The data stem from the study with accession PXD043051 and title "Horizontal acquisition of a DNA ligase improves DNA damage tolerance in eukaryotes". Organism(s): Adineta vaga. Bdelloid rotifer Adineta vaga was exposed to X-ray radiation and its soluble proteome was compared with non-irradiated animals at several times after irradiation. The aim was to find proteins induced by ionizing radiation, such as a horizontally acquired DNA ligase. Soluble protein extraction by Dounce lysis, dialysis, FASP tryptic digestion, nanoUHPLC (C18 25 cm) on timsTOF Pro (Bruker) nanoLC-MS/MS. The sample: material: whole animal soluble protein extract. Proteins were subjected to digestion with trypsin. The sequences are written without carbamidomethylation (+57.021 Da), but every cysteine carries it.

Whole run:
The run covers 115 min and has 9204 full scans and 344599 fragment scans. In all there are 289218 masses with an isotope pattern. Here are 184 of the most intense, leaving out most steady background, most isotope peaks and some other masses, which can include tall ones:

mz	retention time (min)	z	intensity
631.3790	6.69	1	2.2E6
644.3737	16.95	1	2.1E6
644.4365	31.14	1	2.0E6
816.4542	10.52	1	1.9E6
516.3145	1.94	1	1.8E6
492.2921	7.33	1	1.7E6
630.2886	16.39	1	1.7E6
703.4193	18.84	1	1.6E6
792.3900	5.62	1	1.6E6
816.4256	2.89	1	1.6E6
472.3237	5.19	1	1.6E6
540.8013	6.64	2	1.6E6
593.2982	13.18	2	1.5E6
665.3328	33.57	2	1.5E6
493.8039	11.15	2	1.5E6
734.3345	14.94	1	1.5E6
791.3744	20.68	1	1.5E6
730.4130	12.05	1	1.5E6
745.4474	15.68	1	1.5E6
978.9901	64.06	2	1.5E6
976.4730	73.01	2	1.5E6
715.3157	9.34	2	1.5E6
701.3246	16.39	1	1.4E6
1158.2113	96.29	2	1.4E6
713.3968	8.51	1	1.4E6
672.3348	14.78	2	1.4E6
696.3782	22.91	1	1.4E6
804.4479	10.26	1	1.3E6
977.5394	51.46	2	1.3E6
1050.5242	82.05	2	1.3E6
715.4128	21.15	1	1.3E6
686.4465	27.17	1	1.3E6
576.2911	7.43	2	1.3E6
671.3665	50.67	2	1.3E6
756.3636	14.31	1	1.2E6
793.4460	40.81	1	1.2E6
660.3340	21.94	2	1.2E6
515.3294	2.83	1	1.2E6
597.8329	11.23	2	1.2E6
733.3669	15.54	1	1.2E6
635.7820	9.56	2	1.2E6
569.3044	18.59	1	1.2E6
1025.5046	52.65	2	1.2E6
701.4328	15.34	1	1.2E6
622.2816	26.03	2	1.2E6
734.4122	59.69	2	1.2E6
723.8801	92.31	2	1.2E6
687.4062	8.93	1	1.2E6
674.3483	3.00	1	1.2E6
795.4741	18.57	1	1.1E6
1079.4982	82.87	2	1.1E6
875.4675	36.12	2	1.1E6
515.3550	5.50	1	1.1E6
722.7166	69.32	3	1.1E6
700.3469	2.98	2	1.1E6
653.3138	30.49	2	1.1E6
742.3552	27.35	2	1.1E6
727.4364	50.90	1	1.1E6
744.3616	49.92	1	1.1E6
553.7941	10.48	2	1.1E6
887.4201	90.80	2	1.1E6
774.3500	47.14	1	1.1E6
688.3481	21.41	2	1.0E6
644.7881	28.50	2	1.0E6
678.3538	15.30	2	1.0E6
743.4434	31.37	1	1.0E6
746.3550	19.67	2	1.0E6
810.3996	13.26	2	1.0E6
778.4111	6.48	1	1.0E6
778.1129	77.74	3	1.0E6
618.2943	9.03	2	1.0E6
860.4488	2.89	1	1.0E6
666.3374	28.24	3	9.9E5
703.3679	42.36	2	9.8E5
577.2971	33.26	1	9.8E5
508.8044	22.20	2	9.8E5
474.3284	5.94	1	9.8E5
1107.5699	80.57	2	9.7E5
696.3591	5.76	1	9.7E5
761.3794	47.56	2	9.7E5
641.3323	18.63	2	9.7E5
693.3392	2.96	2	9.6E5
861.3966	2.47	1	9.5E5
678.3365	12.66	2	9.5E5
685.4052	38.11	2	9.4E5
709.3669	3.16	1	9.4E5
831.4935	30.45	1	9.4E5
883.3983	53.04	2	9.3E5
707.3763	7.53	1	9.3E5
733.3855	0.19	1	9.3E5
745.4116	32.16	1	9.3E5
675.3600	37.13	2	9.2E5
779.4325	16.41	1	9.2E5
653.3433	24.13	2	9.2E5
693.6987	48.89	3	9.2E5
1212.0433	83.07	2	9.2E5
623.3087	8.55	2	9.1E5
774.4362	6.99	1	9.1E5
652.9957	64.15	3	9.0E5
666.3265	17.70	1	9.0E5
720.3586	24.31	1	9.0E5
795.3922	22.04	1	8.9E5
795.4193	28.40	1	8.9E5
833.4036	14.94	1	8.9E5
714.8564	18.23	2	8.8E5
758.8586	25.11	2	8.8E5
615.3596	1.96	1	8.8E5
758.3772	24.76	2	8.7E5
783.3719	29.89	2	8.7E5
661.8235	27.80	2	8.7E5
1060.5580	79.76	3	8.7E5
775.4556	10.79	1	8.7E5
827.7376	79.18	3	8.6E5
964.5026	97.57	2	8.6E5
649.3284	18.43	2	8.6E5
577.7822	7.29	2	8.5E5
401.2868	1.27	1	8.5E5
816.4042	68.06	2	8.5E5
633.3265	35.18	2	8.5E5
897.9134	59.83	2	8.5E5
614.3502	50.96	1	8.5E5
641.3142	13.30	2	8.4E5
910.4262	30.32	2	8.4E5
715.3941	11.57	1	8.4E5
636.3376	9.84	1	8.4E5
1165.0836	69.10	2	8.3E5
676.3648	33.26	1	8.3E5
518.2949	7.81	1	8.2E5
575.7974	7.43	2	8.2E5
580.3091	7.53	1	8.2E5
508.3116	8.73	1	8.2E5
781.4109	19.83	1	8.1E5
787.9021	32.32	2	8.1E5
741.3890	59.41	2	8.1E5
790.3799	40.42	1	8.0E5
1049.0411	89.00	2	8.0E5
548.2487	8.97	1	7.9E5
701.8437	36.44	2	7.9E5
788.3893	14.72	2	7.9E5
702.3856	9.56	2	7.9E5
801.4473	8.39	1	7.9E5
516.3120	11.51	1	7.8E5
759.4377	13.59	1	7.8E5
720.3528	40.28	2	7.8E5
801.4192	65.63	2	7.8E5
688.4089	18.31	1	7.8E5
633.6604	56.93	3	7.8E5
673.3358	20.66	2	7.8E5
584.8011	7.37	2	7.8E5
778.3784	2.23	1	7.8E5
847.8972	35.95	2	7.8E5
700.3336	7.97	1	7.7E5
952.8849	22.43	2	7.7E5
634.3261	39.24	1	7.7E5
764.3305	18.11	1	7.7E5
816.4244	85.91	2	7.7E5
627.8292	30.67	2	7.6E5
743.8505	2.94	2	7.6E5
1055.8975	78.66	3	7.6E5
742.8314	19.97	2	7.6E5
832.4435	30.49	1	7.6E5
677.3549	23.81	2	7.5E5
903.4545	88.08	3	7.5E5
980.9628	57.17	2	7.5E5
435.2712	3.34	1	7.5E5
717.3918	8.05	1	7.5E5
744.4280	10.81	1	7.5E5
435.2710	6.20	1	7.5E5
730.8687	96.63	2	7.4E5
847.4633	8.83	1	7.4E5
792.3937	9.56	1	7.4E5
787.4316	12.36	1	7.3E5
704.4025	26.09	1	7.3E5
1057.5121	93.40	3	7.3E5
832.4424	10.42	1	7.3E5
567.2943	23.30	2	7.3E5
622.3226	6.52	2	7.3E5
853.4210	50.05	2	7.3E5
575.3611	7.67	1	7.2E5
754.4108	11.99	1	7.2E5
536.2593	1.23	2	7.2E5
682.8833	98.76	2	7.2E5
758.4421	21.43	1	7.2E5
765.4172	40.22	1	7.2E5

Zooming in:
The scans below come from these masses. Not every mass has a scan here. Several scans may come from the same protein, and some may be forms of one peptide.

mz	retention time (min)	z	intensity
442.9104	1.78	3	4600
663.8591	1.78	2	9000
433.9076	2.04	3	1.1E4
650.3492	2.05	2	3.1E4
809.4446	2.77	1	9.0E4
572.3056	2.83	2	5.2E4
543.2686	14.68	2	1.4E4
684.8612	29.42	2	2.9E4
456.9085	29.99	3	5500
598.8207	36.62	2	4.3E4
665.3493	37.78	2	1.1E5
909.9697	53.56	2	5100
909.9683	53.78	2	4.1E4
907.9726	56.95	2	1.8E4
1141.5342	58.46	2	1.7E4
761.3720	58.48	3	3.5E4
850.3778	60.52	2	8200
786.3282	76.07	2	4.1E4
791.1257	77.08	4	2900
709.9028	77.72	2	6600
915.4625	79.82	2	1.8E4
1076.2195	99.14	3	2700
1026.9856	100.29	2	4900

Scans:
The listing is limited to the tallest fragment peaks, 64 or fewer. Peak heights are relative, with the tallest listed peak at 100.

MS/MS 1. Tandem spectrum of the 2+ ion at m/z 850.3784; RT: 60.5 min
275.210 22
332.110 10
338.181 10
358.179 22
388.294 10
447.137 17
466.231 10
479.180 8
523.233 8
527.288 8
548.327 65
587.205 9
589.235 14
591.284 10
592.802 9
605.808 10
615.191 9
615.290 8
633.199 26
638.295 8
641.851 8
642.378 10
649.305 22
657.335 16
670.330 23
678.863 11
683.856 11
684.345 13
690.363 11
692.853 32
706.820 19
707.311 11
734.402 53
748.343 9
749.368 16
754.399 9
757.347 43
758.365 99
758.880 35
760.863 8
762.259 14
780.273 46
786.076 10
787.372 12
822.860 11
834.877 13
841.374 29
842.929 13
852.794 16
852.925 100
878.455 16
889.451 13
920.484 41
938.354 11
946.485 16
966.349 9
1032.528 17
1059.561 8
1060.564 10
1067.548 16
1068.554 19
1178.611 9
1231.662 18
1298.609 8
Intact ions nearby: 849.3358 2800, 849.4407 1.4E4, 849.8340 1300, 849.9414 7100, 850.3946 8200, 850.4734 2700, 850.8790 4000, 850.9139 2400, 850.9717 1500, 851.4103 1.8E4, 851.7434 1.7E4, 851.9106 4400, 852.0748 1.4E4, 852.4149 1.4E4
Ranked matches:
  GETDDDFWWCIKK, 0.99
From: Adenosylhomocysteinase (OKA104_LOCUS20878, A0A819DWP1, Adineta steineri)
Labelled peaks: 275.210: y2, 332.110: TDD internal, 388.294: y3, 447.137: TDDD internal, 548.327: y4, 615.191: b6-H2O, 633.199: b6, 649.305: y9++, 706.820: y10++, 734.402: y5, 748.343: y11-H2O++, 757.347: y11++, 762.259: b7-H2O, 780.273: b7, 841.374: precursor-H2O++, 920.484: y6, 938.354: a8, 966.349: b8, 1067.548: y7, 1068.554: y7 iso1

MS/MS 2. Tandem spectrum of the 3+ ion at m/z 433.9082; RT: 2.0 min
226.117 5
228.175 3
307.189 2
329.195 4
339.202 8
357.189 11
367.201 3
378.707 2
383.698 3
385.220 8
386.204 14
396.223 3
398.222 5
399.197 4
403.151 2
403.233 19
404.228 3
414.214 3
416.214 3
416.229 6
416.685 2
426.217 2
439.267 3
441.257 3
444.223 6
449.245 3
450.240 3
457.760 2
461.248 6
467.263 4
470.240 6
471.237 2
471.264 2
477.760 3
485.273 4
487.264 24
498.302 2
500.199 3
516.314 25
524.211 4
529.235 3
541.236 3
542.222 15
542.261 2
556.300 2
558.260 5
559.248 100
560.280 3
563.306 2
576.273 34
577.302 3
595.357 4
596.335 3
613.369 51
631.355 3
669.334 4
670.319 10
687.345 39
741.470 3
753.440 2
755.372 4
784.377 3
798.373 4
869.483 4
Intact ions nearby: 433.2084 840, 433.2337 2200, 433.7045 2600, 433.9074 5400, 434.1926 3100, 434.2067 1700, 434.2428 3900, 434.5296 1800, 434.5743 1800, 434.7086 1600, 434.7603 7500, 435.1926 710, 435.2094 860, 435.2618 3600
Ranked matches:
  RAESDKPLQGAK, 0.99
From: Adenosylhomocysteinase (OKA104_LOCUS20878, A0A819DWP1, Adineta steineri)
Labelled peaks: 307.189: y6++, 329.195: a3, 339.202: PLQ internal, 357.189: b3, 383.698: b7-H2O++, 385.220: y4-H2O, 386.204: y4-NH3, 396.223: PLQG internal, 403.151: AESD internal, 403.233: y4, 416.229: a4, 426.217: b4-H2O, 444.223: b4, 449.245: b8++, 467.263: PLQGA internal, 516.314: y5, 541.236: b5-H2O, 542.222: b5-NH3, 559.248: b5, 563.306: y11-H2O++, 577.302: b11++, 596.335: y6-NH3, 613.369: y6, 669.334: b6-H2O, 670.319: b6-NH3, 687.345: b6, 741.470: y7

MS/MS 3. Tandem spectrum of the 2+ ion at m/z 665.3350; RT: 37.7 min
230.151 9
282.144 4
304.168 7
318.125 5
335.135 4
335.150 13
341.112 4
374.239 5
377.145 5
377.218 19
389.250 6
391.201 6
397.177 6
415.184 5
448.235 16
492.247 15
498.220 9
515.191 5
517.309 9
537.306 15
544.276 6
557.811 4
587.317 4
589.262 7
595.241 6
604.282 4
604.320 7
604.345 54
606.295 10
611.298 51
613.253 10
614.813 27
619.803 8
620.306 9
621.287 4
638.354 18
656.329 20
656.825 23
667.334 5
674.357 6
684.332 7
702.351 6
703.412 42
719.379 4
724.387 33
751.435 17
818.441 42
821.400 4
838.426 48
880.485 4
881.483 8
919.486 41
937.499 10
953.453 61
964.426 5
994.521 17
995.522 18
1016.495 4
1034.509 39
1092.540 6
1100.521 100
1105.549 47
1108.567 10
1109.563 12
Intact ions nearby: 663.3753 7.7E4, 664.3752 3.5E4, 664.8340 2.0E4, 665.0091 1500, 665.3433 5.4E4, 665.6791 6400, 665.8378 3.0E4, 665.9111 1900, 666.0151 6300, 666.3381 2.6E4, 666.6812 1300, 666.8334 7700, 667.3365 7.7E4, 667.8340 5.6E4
Ranked matches:
  TKFDNLYLCR, 0.99
From: Adenosylhomocysteinase (OKA104_LOCUS20878, A0A819DWP1, Adineta steineri)
Labelled peaks: 230.151: b2, 318.125: y2-NH3, 335.150: y2, 377.145: FDN internal, 377.218: b3, 391.201: KFD internal, 448.235: y3, 492.247: b4, 589.262: b5-NH3, 606.295: b5, 611.298: y4, 614.813: y9++, 656.329: precursor-H2O++, 656.825: precursor-NH3++, 702.351: b6-NH3, 719.379: b6, 724.387: y5, 821.400: y6-NH3, 838.426: y6, 953.453: y7, 995.522: b8, 1100.521: y8

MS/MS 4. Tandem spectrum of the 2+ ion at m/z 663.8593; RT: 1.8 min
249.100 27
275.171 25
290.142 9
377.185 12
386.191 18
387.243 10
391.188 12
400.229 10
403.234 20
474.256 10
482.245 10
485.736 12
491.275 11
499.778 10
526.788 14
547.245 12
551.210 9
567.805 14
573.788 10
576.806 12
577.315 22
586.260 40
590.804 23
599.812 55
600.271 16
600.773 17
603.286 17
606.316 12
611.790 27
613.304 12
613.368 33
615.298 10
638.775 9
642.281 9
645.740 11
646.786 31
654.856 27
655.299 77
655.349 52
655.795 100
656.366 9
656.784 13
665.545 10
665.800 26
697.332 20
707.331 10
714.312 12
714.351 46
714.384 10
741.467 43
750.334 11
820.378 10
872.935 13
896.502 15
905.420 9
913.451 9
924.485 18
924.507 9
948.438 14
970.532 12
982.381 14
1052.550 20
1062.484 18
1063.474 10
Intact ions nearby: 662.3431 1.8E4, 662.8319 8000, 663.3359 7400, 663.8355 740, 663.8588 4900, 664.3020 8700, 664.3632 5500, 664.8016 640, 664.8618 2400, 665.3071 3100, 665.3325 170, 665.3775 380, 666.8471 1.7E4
Ranked matches:
  RAENDKPLQGAK, 0.99
From: a variant or close relative of Adenosylhomocysteinase (OKA104_LOCUS20878, A0A819DWP1, Adineta steineri)
Labelled peaks: 275.171: y3, 403.234: y4, 526.788: b9++, 576.806: y11-H2O++, 586.260: b5, 590.804: b11++, 613.368: y6, 654.856: precursor-H2O++, 655.349: precursor-NH3++, 697.332: b6-NH3, 714.351: b6, 741.467: y7, 896.502: a8, 924.485: b8, 970.532: y9, 1052.550: b9

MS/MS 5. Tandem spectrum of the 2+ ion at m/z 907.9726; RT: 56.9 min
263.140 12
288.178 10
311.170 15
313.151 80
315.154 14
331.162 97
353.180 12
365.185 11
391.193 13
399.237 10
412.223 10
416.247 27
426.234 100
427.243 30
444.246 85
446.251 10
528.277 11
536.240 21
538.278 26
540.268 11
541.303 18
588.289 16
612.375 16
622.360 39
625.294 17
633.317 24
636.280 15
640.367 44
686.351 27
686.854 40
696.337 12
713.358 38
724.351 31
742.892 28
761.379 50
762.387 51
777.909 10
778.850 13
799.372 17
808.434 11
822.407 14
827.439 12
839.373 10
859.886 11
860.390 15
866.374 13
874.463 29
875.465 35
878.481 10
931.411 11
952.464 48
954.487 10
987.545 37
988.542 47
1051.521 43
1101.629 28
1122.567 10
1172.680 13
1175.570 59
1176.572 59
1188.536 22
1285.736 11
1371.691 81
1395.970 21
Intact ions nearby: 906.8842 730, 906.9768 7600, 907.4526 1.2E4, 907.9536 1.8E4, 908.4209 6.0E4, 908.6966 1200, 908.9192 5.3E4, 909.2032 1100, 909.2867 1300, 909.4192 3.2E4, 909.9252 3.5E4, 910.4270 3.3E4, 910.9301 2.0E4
Ranked matches:
  TQTLPVPAMNVNDSVTK, 0.90
From: a variant or close relative of Adenosylhomocysteinase (OKA104_LOCUS20878, A0A819DWP1, Adineta steineri)
Labelled peaks: 313.151: b3-H2O, 331.162: b3, 416.247: y4-H2O, 426.234: b4-H2O, 444.246: b4, 541.303: b5, 588.289: y11++, 612.375: a6, 622.360: b6-H2O, 640.367: b6, 686.351: y13++, 686.854: y13++ iso1, 742.892: y14++, 1175.570: y11, 1176.572: y11 iso1, 1371.691: y13
Likely interfering peptide: LQSAQNALLLQEDTIR, 2+, precursor 907.00. Ions: 528.277: b5, 633.317: y5, 713.358: b7, 761.379: y6, 874.463: y7, 987.545: y8

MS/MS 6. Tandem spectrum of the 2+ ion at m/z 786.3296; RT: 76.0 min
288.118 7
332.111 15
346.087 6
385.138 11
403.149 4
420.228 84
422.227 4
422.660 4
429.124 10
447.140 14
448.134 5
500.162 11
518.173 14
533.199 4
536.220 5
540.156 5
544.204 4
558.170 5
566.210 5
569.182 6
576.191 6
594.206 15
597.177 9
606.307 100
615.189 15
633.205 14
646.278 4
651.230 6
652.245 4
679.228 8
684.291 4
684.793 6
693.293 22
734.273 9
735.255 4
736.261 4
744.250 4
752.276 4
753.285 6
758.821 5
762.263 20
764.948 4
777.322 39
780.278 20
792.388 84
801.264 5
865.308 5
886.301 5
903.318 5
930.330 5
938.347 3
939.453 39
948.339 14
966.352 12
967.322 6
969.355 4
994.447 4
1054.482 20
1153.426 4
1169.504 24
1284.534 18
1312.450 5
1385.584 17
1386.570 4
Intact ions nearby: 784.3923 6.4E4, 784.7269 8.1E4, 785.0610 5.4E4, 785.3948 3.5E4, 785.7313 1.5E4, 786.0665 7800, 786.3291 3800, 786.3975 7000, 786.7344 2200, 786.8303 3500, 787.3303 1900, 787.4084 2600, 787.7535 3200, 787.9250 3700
Relative to scan 1, the neutral mass is about 128.10 Da lighter. Recurring here: that scan's b6, b7 and b8. Shifted by that mass, divided by the ion's charge: scan 1's y4 to 420.228 (y3 here), y5 to 606.307 (y4 here), y6 to 792.388 (y5 here), y7 to 939.453 (y6 here), y11++ to 693.293 (y10++ here).
Ranked matches:
  GETDDDFWWCIK, 0.99
From: Adenosylhomocysteinase (OKA104_LOCUS20878, A0A819DWP1, Adineta steineri)
Labelled peaks: 288.118: b3, 332.111: TDD internal, 346.087: DDD internal, 385.138: b4-H2O, 403.149: b4, 420.228: y3, 500.162: b5-H2O, 518.173: b5, 533.199: WWC internal, 606.307: y4, 615.189: b6-H2O, 633.205: b6, 646.278: WWCI internal, 684.291: y10-H2O++, 684.793: y10-NH3++, 693.293: y10++, 752.276: a7, 762.263: b7-H2O, 777.322: precursor-H2O++, 780.278: b7, 792.388: y5, 938.347: a8, 939.453: y6, 948.339: b8-H2O, 966.352: b8, 1054.482: y7, 1169.504: y8, 1284.534: y9, 1312.450: b10, 1385.584: y10

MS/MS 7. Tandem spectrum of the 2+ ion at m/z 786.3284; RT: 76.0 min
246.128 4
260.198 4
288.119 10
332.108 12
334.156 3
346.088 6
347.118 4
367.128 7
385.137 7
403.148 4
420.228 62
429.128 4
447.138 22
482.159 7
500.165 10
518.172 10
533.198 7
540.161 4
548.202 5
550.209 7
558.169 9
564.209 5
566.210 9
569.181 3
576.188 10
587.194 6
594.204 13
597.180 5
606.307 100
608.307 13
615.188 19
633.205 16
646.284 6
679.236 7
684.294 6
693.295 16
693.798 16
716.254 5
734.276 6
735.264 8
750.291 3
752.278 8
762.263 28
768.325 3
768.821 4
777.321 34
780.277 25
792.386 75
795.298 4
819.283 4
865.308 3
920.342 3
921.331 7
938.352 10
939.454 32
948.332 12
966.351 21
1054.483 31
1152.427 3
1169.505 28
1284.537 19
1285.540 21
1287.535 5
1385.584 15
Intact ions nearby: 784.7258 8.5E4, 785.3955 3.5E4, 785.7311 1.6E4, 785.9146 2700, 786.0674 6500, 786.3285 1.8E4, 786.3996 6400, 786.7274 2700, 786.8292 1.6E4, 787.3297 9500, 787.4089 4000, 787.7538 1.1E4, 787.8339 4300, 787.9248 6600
The same precursor as scan 6 and at about the same time. Recurring here: scan 6's y4, y5, y6, y7, y8, y9, y10 and y10++.
Ranked matches:
  GETDDDFWWCIK, 0.99
From: Adenosylhomocysteinase (OKA104_LOCUS20878, A0A819DWP1, Adineta steineri)
Labelled peaks: 260.198: y2, 288.119: b3, 332.108: TDD internal, 334.156: FW internal, 346.088: DDD internal, 347.118: WC internal, 385.137: b4-H2O, 403.148: b4, 420.228: y3, 447.138: TDDD internal, 500.165: b5-H2O, 518.172: b5, 533.198: WWC internal, 564.209: DDFW internal, 606.307: y4, 615.188: b6-H2O, 633.205: b6, 646.284: WWCI internal, 684.294: y10-H2O++, 693.295: y10++, 693.798: y10++ iso1, 762.263: b7-H2O, 777.321: precursor-H2O++, 792.386: y5, 938.352: a8, 939.454: y6, 948.332: b8-H2O, 966.351: b8, 1054.483: y7, 1152.427: b9, 1169.505: y8, 1284.537: y9, 1285.540: y9 iso1, 1385.584: y10

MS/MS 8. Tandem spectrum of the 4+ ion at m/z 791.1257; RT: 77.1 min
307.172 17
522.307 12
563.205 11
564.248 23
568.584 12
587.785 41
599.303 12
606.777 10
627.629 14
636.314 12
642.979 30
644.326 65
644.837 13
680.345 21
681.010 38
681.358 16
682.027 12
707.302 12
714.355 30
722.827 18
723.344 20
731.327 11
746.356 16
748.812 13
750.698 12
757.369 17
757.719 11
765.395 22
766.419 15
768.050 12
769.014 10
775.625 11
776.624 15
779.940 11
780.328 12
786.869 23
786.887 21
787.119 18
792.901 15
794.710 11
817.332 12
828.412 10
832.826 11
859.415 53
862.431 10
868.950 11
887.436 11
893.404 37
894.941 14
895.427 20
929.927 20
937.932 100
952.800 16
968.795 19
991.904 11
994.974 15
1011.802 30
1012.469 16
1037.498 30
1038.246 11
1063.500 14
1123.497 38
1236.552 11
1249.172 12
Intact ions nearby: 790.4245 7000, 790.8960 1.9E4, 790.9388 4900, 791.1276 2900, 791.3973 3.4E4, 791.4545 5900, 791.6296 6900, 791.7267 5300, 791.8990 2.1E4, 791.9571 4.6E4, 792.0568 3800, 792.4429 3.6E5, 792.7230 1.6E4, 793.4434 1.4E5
Ranked matches:
  KMDEYVASLHLPAFDAHLTELTDEQCK, 0.90
From: a variant or close relative of Adenosylhomocysteinase (OKA104_LOCUS20878, A0A819DWP1, Adineta steineri)
Labelled peaks: 564.248: y4, 587.785: b10++, 644.326: b11++, 680.345: b18+++, 722.827: y12++, 780.328: y6, 786.869: precursor-NH3++++, 787.119: precursor-NH3++++ iso1, 792.901: b14-H2O++, 828.412: b22+++, 859.415: b15++, 893.404: y7, 894.941: b16++, 937.932: y16++, 1011.802: y26+++, 1037.498: b9, 1123.497: y9

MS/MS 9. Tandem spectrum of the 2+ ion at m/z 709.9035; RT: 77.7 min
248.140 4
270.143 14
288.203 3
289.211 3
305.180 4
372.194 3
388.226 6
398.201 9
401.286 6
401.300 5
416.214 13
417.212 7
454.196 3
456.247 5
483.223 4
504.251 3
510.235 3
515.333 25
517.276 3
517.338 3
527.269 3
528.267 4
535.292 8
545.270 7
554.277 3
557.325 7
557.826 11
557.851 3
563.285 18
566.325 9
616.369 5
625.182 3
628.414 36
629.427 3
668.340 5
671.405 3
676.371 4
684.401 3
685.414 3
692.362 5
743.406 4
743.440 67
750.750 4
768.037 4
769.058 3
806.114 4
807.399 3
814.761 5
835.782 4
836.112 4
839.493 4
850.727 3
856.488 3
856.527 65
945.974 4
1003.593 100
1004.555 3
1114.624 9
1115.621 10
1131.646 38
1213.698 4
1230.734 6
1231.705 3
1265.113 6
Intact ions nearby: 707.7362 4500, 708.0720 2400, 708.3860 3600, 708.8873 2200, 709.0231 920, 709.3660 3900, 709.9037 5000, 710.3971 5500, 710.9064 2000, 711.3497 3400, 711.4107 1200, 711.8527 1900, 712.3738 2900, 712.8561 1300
Ranked matches:
  TSVQFIDINLIR, 0.50
  TSVQFIDLNLIR, 0.50
From: a variant or close relative of Adenosylhomocysteinase (OKA104_LOCUS20878, A0A819DWP1, Adineta steineri)
Labelled peaks for the first candidate: 270.143: b3-H2O, 288.203: y2, 398.201: b4-H2O, 401.286: y3, 416.214: b4, 456.247: IDIN internal, 515.333: y4, 545.270: b5-H2O, 557.325: y9-H2O++, 557.826: y9-NH3++, 563.285: b5, 566.325: y9++, 628.414: y5, 676.371: b6, 743.440: y6, 839.493: y7-NH3, 856.527: y7, 1003.593: y8, 1114.624: y9-NH3, 1115.621: y9-NH3 iso1, 1131.646: y9, 1213.698: y10-NH3, 1230.734: y10

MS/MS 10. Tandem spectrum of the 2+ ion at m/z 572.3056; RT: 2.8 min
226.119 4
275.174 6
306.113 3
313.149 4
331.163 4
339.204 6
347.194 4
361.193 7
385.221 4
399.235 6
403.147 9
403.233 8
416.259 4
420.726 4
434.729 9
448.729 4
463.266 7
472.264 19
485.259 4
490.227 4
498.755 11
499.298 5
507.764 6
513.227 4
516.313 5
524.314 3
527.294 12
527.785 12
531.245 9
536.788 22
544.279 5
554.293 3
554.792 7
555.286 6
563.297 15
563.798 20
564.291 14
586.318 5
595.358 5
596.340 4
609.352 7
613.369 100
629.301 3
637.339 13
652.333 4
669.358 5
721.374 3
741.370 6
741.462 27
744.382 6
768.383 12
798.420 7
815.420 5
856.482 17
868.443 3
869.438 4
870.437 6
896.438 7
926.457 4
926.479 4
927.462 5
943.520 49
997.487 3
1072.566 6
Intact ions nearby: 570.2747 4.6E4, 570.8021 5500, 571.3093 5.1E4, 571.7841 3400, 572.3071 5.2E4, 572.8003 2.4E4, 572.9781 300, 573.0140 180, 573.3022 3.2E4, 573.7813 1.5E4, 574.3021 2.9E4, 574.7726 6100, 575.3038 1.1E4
Relative to scan 2, this peptide measures about 156.11 Da lighter. Shared peaks include that scan's y4, y5, y6 and y7. Shifted by that mass: that scan's b5 to 403.147 (b4 here), b6 to 531.245 (b5 here).
Ranked matches:
  AESDKPLQGAK, 0.99
From: Adenosylhomocysteinase (OKA104_LOCUS20878, A0A819DWP1, Adineta steineri)
Labelled peaks: 275.174: y3, 313.149: SDK-H2O internal, 331.163: SDK internal, 339.204: PLQ internal, 385.221: y4-H2O, 403.147: b4, 403.233: y4, 463.266: y9-H2O++, 472.264: y9++, 513.227: b5-H2O, 516.313: y5, 527.785: y10-H2O++, 531.245: b5, 536.788: y10++, 563.297: precursor-H2O++, 563.798: precursor-NH3++, 596.340: y6-NH3, 613.369: y6, 741.370: b7, 741.462: y7, 856.482: y8, 869.438: b8, 926.457: b9, 926.479: y9-NH3, 927.462: b9 iso1, 943.520: y9, 997.487: b10, 1072.566: y10

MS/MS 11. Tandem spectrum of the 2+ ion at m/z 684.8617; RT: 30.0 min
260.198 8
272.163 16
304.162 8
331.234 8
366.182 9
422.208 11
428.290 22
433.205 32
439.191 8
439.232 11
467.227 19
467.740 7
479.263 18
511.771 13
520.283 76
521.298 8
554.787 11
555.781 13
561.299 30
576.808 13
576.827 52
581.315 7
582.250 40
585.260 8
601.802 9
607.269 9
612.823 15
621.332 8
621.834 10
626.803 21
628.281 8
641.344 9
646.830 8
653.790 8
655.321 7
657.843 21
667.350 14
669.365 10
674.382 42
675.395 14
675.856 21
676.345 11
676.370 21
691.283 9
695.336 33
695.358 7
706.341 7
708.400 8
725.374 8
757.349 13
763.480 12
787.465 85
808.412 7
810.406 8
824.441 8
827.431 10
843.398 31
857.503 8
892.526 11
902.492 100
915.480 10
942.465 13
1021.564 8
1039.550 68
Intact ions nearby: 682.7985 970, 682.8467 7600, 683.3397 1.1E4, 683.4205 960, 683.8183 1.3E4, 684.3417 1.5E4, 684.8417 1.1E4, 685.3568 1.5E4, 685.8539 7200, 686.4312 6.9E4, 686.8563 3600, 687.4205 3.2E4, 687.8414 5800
Ranked matches:
  SELHDLLKEER, 0.99
From: a variant or close relative of Adenosylhomocysteinase (OKA104_LOCUS20878, A0A819DWP1, Adineta steineri)
Labelled peaks: 304.162: y2, 433.205: y3, 439.232: a4, 467.227: b4, 479.263: LHDL internal, 511.771: y8-NH3++, 520.283: y8++, 561.299: y4, 576.827: y9++, 582.250: b5, 641.344: y10++, 674.382: y5, 675.856: precursor-H2O++, 676.345: precursor-NH3++, 695.336: b6, 787.465: y6, 808.412: b7, 902.492: y7, 1039.550: y8

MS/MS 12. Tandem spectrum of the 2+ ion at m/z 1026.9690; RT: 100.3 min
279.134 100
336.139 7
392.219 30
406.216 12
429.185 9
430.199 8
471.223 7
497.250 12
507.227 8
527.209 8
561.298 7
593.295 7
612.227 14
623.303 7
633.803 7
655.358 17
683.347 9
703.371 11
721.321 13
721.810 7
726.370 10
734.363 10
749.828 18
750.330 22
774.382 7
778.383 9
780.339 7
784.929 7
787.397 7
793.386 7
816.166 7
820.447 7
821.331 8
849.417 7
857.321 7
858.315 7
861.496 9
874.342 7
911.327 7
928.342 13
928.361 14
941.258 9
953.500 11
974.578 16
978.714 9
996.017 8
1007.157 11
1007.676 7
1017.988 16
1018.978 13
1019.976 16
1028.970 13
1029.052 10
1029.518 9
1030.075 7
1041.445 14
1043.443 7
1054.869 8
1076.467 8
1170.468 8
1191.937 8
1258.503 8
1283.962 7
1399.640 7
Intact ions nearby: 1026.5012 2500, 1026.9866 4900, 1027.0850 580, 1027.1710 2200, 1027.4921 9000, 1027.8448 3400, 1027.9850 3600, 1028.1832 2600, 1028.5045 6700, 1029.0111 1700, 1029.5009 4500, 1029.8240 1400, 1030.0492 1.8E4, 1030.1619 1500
Ranked matches:
  FGDEYMNAIESIAGYIPY, 0.90
From: Purple acid phosphatase (EDS130_LOCUS27732, A0A816BYM3, Adineta ricciae)
Labelled peaks: 279.134: y2, 392.219: y3, 612.227: b5, 683.347: y6, 857.321: b7, 911.327: b8-NH3, 928.342: b8, 1041.445: b9, 1170.468: b10

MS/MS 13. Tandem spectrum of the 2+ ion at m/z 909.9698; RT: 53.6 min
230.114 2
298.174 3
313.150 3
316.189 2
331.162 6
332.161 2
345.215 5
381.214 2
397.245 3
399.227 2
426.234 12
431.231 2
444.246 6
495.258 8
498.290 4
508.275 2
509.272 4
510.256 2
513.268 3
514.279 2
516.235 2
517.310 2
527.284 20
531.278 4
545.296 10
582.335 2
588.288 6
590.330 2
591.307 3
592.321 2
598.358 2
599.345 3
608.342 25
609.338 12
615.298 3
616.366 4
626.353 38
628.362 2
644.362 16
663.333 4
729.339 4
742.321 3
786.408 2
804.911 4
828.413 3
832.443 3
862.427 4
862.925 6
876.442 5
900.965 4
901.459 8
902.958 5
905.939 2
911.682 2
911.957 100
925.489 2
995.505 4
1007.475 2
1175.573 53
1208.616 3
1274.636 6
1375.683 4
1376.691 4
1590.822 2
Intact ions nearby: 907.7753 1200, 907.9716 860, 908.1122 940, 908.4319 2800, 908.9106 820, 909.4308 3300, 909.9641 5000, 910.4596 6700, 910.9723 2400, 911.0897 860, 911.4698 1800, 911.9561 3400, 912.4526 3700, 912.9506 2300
Ranked matches:
  TQTLTVPAMNVNDSVTK, 0.99
From: Adenosylhomocysteinase (OKA104_LOCUS20878, A0A819DWP1, Adineta steineri)
Labelled peaks: 230.114: b2, 298.174: TVP internal, 313.150: b3-H2O, 316.189: TLT internal, 331.162: b3, 426.234: b4-H2O, 444.246: b4, 527.284: b5-H2O, 531.278: y5-H2O, 545.296: b5, 588.288: y11++, 616.366: a6, 626.353: b6-H2O, 644.362: b6, 663.333: y6, 786.408: y15-H2O++, 876.442: y8, 900.965: precursor-H2O++, 901.459: precursor-NH3++, 925.489: b9-H2O, 1007.475: y9, 1175.573: y11, 1274.636: y12, 1375.683: y13, 1376.691: y13 iso1

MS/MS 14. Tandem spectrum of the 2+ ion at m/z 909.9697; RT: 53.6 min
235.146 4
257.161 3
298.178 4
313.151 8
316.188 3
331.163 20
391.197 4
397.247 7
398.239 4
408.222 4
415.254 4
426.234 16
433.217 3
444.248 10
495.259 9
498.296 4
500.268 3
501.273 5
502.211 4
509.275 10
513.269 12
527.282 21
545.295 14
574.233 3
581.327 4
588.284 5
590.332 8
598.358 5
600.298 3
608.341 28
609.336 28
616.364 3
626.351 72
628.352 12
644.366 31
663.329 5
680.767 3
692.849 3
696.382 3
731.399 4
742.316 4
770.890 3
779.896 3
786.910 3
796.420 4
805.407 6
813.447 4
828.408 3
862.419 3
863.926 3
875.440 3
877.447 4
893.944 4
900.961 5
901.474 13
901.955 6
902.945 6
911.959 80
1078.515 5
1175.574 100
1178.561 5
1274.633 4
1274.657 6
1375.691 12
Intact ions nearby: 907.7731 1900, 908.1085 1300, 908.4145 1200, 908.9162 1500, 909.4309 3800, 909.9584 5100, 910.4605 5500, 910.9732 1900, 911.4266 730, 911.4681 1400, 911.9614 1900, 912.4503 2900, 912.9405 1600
The same precursor as scan 13 and at about the same time. Shared peaks include that scan's b4, b5, b6, y6, y11, y11++, y12 and y13.
Ranked matches:
  TQTLTVPAMNVNDSVTK, 0.90
From: Adenosylhomocysteinase (OKA104_LOCUS20878, A0A819DWP1, Adineta steineri)
Labelled peaks: 298.178: TVP internal, 313.151: b3-H2O, 316.188: TLT internal, 331.163: b3, 415.254: TLTV internal, 426.234: b4-H2O, 444.248: b4, 527.282: b5-H2O, 545.295: b5, 588.284: y11++, 616.364: a6, 626.351: b6-H2O, 644.366: b6, 663.329: y6, 786.910: y15-NH3++, 900.961: precursor-H2O++, 1078.515: y10, 1175.574: y11, 1274.633: y12, 1375.691: y13

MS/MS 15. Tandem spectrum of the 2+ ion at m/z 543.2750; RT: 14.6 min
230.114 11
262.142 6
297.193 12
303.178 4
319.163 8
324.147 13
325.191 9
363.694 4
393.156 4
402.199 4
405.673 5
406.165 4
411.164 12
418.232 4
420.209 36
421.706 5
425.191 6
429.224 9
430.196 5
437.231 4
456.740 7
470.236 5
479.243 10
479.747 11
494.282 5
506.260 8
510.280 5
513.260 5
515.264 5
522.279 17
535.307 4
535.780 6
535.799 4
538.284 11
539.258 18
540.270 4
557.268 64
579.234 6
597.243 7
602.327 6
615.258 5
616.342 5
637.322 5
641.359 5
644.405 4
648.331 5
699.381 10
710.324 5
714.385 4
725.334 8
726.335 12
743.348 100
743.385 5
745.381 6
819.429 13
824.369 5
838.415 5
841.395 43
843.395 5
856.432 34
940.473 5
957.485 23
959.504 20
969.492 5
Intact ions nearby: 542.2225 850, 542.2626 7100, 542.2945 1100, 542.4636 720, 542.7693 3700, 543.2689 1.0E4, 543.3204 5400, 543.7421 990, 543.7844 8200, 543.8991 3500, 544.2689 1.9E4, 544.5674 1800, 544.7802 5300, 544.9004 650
Ranked matches:
  GATLWHTGDK, 0.99
From: Uncharacterized protein (EDS130_LOCUS9052, A0A813YMU1, Adineta ricciae)
Labelled peaks: 230.114: b3, 262.142: y2, 319.163: y3, 324.147: WH internal, 325.191: b4-H2O, 402.199: y4-H2O, 411.164: HTGD internal, 420.209: y4, 425.191: WHT internal, 437.231: LWH internal, 470.236: y8-H2O++, 479.243: y8++, 479.747: y8++ iso1, 539.258: y5-H2O, 557.268: y5, 648.331: b6-H2O, 725.334: y6-H2O, 743.348: y6, 838.415: y7-H2O, 856.432: y7, 957.485: y8

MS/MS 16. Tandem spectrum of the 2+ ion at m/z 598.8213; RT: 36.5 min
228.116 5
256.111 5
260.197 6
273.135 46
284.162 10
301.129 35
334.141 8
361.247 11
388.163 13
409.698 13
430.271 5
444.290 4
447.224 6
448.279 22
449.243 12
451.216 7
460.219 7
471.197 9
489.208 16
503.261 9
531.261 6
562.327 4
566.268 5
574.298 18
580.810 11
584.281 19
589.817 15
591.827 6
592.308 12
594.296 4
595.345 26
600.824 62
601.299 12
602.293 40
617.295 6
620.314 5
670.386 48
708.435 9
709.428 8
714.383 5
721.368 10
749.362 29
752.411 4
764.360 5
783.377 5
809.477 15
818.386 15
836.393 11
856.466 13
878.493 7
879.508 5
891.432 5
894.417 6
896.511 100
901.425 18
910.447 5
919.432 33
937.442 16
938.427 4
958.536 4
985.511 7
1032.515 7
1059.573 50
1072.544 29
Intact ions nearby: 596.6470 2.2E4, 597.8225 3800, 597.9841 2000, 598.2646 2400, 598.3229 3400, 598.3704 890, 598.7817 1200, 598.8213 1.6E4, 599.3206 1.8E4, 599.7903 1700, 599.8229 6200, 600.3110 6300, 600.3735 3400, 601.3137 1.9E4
Ranked matches:
  HYSTLFSTIK, 0.99
From: Adenosylhomocysteinase (OKA104_LOCUS20878, A0A819DWP1, Adineta steineri)
Labelled peaks: 260.197: y2, 273.135: a2, 301.129: b2, 361.247: y3, 388.163: b3, 409.698: b7-H2O++, 430.271: y4-H2O, 448.279: y4, 449.243: STLF internal, 460.219: b8-H2O++, 471.197: b4-H2O, 489.208: b4, 574.298: a5, 584.281: b5-H2O, 589.817: precursor-H2O++, 595.345: y5, 602.293: b5, 708.435: y6, 721.368: a6, 749.362: b6, 809.477: y7, 818.386: b7-H2O, 836.393: b7, 878.493: y8-H2O, 896.511: y8, 919.432: b8-H2O, 937.442: b8, 1032.515: b9-H2O, 1059.573: y9

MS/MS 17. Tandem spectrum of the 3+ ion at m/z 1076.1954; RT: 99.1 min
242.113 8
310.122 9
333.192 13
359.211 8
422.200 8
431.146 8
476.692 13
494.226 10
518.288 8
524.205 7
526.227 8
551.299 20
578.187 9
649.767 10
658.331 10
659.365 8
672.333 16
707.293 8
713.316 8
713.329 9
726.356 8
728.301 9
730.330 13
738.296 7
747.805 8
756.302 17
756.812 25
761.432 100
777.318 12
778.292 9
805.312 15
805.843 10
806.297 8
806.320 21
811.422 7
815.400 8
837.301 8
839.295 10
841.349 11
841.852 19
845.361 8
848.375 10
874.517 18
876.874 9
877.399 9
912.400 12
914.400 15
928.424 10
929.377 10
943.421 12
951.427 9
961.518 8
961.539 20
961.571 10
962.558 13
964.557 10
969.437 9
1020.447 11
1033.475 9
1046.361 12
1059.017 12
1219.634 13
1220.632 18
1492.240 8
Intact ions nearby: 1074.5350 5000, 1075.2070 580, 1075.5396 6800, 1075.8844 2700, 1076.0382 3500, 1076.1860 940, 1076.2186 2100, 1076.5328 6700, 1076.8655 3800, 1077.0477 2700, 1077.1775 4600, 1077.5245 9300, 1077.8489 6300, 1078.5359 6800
Ranked matches:
  WCACNIFSTQNEVAAALAEESIPIFAWK, 0.90
From: Adenosylhomocysteinase (OKA104_LOCUS20878, A0A819DWP1, Adineta steineri)
Labelled peaks: 333.192: y2, 551.299: y4, 578.187: b4, 761.432: y6, 777.318: a6, 805.312: b6, 874.517: y7, 961.539: y8, 1219.634: y10, 1220.632: y10 iso1

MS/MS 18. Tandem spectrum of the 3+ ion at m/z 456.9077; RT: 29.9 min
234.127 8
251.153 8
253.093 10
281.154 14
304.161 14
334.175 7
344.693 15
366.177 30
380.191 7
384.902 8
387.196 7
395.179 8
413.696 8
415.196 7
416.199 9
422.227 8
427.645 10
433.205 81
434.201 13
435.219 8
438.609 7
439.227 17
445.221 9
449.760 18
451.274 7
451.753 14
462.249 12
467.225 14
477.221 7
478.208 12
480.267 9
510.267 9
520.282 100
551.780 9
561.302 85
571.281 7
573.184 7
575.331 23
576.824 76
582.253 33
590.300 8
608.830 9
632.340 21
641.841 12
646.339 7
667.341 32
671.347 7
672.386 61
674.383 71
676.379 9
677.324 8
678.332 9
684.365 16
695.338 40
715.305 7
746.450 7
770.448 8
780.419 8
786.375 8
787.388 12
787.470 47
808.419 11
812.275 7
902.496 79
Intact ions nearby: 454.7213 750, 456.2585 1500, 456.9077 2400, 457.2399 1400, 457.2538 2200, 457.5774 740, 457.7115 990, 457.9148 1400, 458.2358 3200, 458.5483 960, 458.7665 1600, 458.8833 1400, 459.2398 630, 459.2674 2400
The same neutral mass as scan 11, in a different charge state and at about the same time. Recurring here: that scan's y2, y3, y4, y5, y6, y7, y8++ and y9++.
Ranked matches:
  SELHDLLKEER, 0.99
From: a variant or close relative of Adenosylhomocysteinase (OKA104_LOCUS20878, A0A819DWP1, Adineta steineri)
Labelled peaks: 251.153: LH internal, 253.093: HD internal, 281.154: y4++, 304.161: y2, 366.177: LHD internal, 415.196: y3-H2O, 433.205: y3, 451.753: y7++, 467.225: b4, 520.282: y8++, 561.302: y4, 576.824: y9++, 582.253: b5, 632.340: y10-H2O++, 667.341: a6, 674.383: y5, 677.324: b6-H2O, 695.338: b6, 770.448: y6-NH3, 787.470: y6, 808.419: b7, 902.496: y7

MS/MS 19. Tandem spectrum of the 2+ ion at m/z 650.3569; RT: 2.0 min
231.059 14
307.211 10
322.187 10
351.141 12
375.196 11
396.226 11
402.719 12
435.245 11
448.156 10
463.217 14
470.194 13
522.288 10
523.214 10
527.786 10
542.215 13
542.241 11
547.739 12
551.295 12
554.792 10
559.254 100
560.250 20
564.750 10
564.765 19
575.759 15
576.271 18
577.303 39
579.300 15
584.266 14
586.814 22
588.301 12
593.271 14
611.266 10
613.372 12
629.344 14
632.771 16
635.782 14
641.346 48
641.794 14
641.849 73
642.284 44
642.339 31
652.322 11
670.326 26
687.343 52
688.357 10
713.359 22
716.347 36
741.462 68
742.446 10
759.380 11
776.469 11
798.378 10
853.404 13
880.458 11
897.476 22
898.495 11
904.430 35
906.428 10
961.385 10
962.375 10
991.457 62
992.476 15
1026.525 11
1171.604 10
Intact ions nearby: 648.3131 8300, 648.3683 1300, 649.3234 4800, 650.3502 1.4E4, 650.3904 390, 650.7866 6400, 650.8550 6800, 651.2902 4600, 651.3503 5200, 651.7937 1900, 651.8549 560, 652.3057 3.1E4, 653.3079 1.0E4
The same neutral mass as scan 2, at another charge and at about the same time. The peaks in common include that scan's b5, b6, b11++, y6 and y7.
Ranked matches:
  RAESDKPLQGAK, 0.90
From: Adenosylhomocysteinase (OKA104_LOCUS20878, A0A819DWP1, Adineta steineri)
Labelled peaks: 396.226: PLQG internal, 527.786: y10-H2O++, 542.215: b5-NH3, 559.254: b5, 577.303: b11++, 613.372: y6, 641.346: precursor-H2O++, 641.849: precursor-NH3++, 670.326: b6-NH3, 687.343: b6, 741.462: y7, 880.458: b8-NH3, 897.476: b8

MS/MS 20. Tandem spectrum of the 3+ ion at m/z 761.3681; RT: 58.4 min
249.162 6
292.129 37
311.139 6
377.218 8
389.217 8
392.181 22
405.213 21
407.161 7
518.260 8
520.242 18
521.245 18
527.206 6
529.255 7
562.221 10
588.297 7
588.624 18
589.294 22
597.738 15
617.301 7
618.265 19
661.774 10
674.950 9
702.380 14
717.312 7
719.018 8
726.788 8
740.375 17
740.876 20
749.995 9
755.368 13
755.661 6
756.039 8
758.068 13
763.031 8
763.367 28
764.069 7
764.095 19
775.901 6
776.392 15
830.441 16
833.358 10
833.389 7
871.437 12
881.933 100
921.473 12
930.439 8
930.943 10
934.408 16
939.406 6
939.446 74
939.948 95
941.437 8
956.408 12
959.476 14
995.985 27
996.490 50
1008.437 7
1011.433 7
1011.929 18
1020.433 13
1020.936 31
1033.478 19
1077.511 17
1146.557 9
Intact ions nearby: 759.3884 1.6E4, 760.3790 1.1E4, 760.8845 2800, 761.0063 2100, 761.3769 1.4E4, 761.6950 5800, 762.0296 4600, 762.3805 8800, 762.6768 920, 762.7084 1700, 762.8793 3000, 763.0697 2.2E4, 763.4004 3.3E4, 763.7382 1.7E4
Ranked matches:
  GAYIDPDAPVHIVTGSAGCPER, 0.99
From: Purple acid phosphatase (EDS130_LOCUS27732, A0A816BYM3, Adineta ricciae)
Labelled peaks: 292.129: b3, 377.218: a4, 392.181: YID internal, 405.213: b4, 520.242: b5, 617.301: b6, 618.265: y5, 740.375: y14++, 740.876: y14++ iso1, 755.368: precursor-H2O+++, 775.901: y15++, 833.358: y8, 881.933: y17++, 930.439: y18-H2O++, 930.943: y18-NH3++, 934.408: y9, 939.446: y18++, 939.948: y18++ iso1, 941.437: b19++, 995.985: y19++, 996.490: y19++ iso1, 1033.478: y10, 1077.511: y20++, 1146.557: y11

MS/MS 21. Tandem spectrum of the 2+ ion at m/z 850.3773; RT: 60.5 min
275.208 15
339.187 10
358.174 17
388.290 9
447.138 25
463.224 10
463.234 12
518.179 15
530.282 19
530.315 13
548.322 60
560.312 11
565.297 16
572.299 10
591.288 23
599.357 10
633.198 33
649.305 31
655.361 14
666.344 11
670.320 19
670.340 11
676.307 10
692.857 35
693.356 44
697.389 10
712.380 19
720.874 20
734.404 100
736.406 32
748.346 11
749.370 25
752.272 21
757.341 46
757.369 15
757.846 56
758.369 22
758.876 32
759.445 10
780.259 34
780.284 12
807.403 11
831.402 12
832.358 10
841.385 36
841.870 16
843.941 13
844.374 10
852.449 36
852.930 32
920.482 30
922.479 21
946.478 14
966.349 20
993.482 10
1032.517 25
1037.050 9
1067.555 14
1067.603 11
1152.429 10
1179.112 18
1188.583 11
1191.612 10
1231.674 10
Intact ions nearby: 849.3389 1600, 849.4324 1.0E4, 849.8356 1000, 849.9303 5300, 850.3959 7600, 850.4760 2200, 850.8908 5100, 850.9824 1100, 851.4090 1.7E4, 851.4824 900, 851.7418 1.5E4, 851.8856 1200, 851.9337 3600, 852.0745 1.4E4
The same precursor as scan 1 and at about the same time. Recurring here: scan 1's y2, y3, y4, y5, y6, y7, y9++ and y11++.
Ranked matches:
  GETDDDFWWCIKK, 0.99
From: Adenosylhomocysteinase (OKA104_LOCUS20878, A0A819DWP1, Adineta steineri)
Labelled peaks: 275.208: y2, 388.290: y3, 447.138: TDDD internal, 518.179: b5, 530.315: y4-H2O, 548.322: y4, 633.198: b6, 649.305: y9++, 734.404: y5, 748.346: y11-H2O++, 752.272: a7, 757.341: y11++, 757.846: y11++ iso1, 780.259: b7, 841.870: precursor-NH3++, 920.482: y6, 966.349: b8, 1067.555: y7, 1152.429: b9

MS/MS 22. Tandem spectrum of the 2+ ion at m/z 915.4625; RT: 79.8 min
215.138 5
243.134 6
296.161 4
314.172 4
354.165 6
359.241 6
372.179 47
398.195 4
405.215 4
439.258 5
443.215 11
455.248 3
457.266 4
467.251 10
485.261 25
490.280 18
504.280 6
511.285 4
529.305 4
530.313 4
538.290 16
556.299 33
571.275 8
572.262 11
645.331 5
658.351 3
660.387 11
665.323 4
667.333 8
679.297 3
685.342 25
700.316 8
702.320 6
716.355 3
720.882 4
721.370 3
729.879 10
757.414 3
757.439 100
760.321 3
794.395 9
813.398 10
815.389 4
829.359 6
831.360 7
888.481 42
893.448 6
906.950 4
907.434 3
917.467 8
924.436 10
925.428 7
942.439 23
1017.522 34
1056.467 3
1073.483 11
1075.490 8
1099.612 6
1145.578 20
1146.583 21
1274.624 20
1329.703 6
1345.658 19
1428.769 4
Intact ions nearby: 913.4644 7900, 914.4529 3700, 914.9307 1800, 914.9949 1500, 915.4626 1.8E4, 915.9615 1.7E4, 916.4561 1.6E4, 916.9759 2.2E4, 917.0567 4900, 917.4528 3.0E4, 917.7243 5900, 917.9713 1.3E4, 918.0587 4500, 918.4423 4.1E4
Ranked matches:
  EIEIAEQEMPGLMALR, 0.99
From: Adenosylhomocysteinase (OKA104_LOCUS20878, A0A819DWP1, Adineta steineri) (or a close relative)
Labelled peaks: 215.138: a2, 243.134: b2, 296.161: EIA-H2O internal, 314.172: EIA internal, 354.165: b3-H2O, 359.241: y3, 372.179: b3, 443.215: EIAE internal, 457.266: a4, 467.251: b4-H2O, 485.261: b4, 490.280: y4, 538.290: b5-H2O, 556.299: b5, 660.387: y6, 667.333: b6-H2O, 685.342: b6, 721.370: y13-NH3++, 729.879: y13++, 757.439: y7, 794.395: y14++, 813.398: b7, 888.481: y8, 906.950: precursor-NH3++, 924.436: b8-H2O, 942.439: b8, 1017.522: y9, 1056.467: b9-NH3, 1073.483: b9, 1145.578: y10, 1146.583: y10 iso1, 1274.624: y11, 1345.658: y12

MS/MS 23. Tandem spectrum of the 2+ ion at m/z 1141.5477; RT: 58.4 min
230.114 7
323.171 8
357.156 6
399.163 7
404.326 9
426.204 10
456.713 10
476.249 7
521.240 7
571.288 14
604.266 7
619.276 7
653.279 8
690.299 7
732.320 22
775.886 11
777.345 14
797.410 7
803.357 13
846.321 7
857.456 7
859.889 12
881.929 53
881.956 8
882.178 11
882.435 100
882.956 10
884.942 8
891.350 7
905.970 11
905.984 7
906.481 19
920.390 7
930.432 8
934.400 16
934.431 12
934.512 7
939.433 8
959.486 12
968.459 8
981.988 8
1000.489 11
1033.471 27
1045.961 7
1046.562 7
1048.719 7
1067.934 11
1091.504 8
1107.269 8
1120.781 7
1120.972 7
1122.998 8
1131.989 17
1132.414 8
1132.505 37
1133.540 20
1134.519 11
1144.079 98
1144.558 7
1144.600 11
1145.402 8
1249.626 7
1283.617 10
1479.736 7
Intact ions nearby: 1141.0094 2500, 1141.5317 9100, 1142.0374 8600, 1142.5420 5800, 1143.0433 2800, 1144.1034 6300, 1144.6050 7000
Same neutral mass as scan 20, at another charge and at about the same time. Recurring here: that scan's y9, y10, y15++ and y17++.
Ranked matches:
  GAYIDPDAPVHIVTGSAGCPER, 0.90
From: Purple acid phosphatase (EDS130_LOCUS27732, A0A816BYM3, Adineta ricciae)
Labelled peaks: 732.320: b7, 775.886: y15++, 803.357: b8, 881.929: y17++, 882.435: y17++ iso1, 930.432: y18-H2O++, 934.400: y9, 1033.471: y10, 1249.626: b12, 1283.617: y12, 1479.736: y14

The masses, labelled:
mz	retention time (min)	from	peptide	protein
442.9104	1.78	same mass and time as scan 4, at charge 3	RAENDKPLQGAK	a variant or close relative of Adenosylhomocysteinase (A0A819DWP1)
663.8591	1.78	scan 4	RAENDKPLQGAK	a variant or close relative of Adenosylhomocysteinase (A0A819DWP1)
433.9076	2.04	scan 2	RAESDKPLQGAK	Adenosylhomocysteinase (A0A819DWP1)
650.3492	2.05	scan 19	RAESDKPLQGAK	Adenosylhomocysteinase (A0A819DWP1)
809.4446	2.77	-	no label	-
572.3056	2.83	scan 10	AESDKPLQGAK	Adenosylhomocysteinase (A0A819DWP1)
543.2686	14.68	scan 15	GATLWHTGDK	Uncharacterized protein (A0A813YMU1)
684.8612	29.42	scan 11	SELHDLLKEER	a variant or close relative of Adenosylhomocysteinase (A0A819DWP1)
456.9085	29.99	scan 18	SELHDLLKEER	a variant or close relative of Adenosylhomocysteinase (A0A819DWP1)
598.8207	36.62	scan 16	HYSTLFSTIK	Adenosylhomocysteinase (A0A819DWP1)
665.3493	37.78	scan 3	TKFDNLYLCR	Adenosylhomocysteinase (A0A819DWP1)
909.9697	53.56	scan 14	TQTLTVPAMNVNDSVTK	Adenosylhomocysteinase (A0A819DWP1)
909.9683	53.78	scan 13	TQTLTVPAMNVNDSVTK	Adenosylhomocysteinase (A0A819DWP1)
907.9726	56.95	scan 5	TQTLPVPAMNVNDSVTK	a variant or close relative of Adenosylhomocysteinase (A0A819DWP1)
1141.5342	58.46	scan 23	GAYIDPDAPVHIVTGSAGCPER	Purple acid phosphatase (A0A816BYM3)
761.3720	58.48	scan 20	GAYIDPDAPVHIVTGSAGCPER	Purple acid phosphatase (A0A816BYM3)
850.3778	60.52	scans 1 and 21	GETDDDFWWCIKK	Adenosylhomocysteinase (A0A819DWP1)
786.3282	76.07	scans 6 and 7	GETDDDFWWCIK	Adenosylhomocysteinase (A0A819DWP1)
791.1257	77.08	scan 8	KMDEYVASLHLPAFDAHLTELTDEQCK	a variant or close relative of Adenosylhomocysteinase (A0A819DWP1)
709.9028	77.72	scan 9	TSVQFIDINLIR (I or L uncertain)	a variant or close relative of Adenosylhomocysteinase (A0A819DWP1)
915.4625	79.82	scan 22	EIEIAEQEMPGLMALR	Adenosylhomocysteinase (A0A819DWP1) (or a close relative)
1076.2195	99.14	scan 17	WCACNIFSTQNEVAAALAEESIPIFAWK	Adenosylhomocysteinase (A0A819DWP1)
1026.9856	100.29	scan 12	FGDEYMNAIESIAGYIPY	Purple acid phosphatase (A0A816BYM3)

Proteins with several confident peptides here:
- Scans 1, 2, 3, 4, 5, 6, 7, 8, 9, 10, 11, 13, 14, 16, 17, 18, 19, 21 and 22: 14 peptides of Adenosylhomocysteinase (OKA104_LOCUS20878, A0A819DWP1, Adineta steineri) or of its close relatives.
- Scans 12, 20 and 23: 2 peptides of Purple acid phosphatase (EDS130_LOCUS27732, A0A816BYM3, Adineta ricciae). These scans cover residues 181-198 and 364-385 of its 447 residues.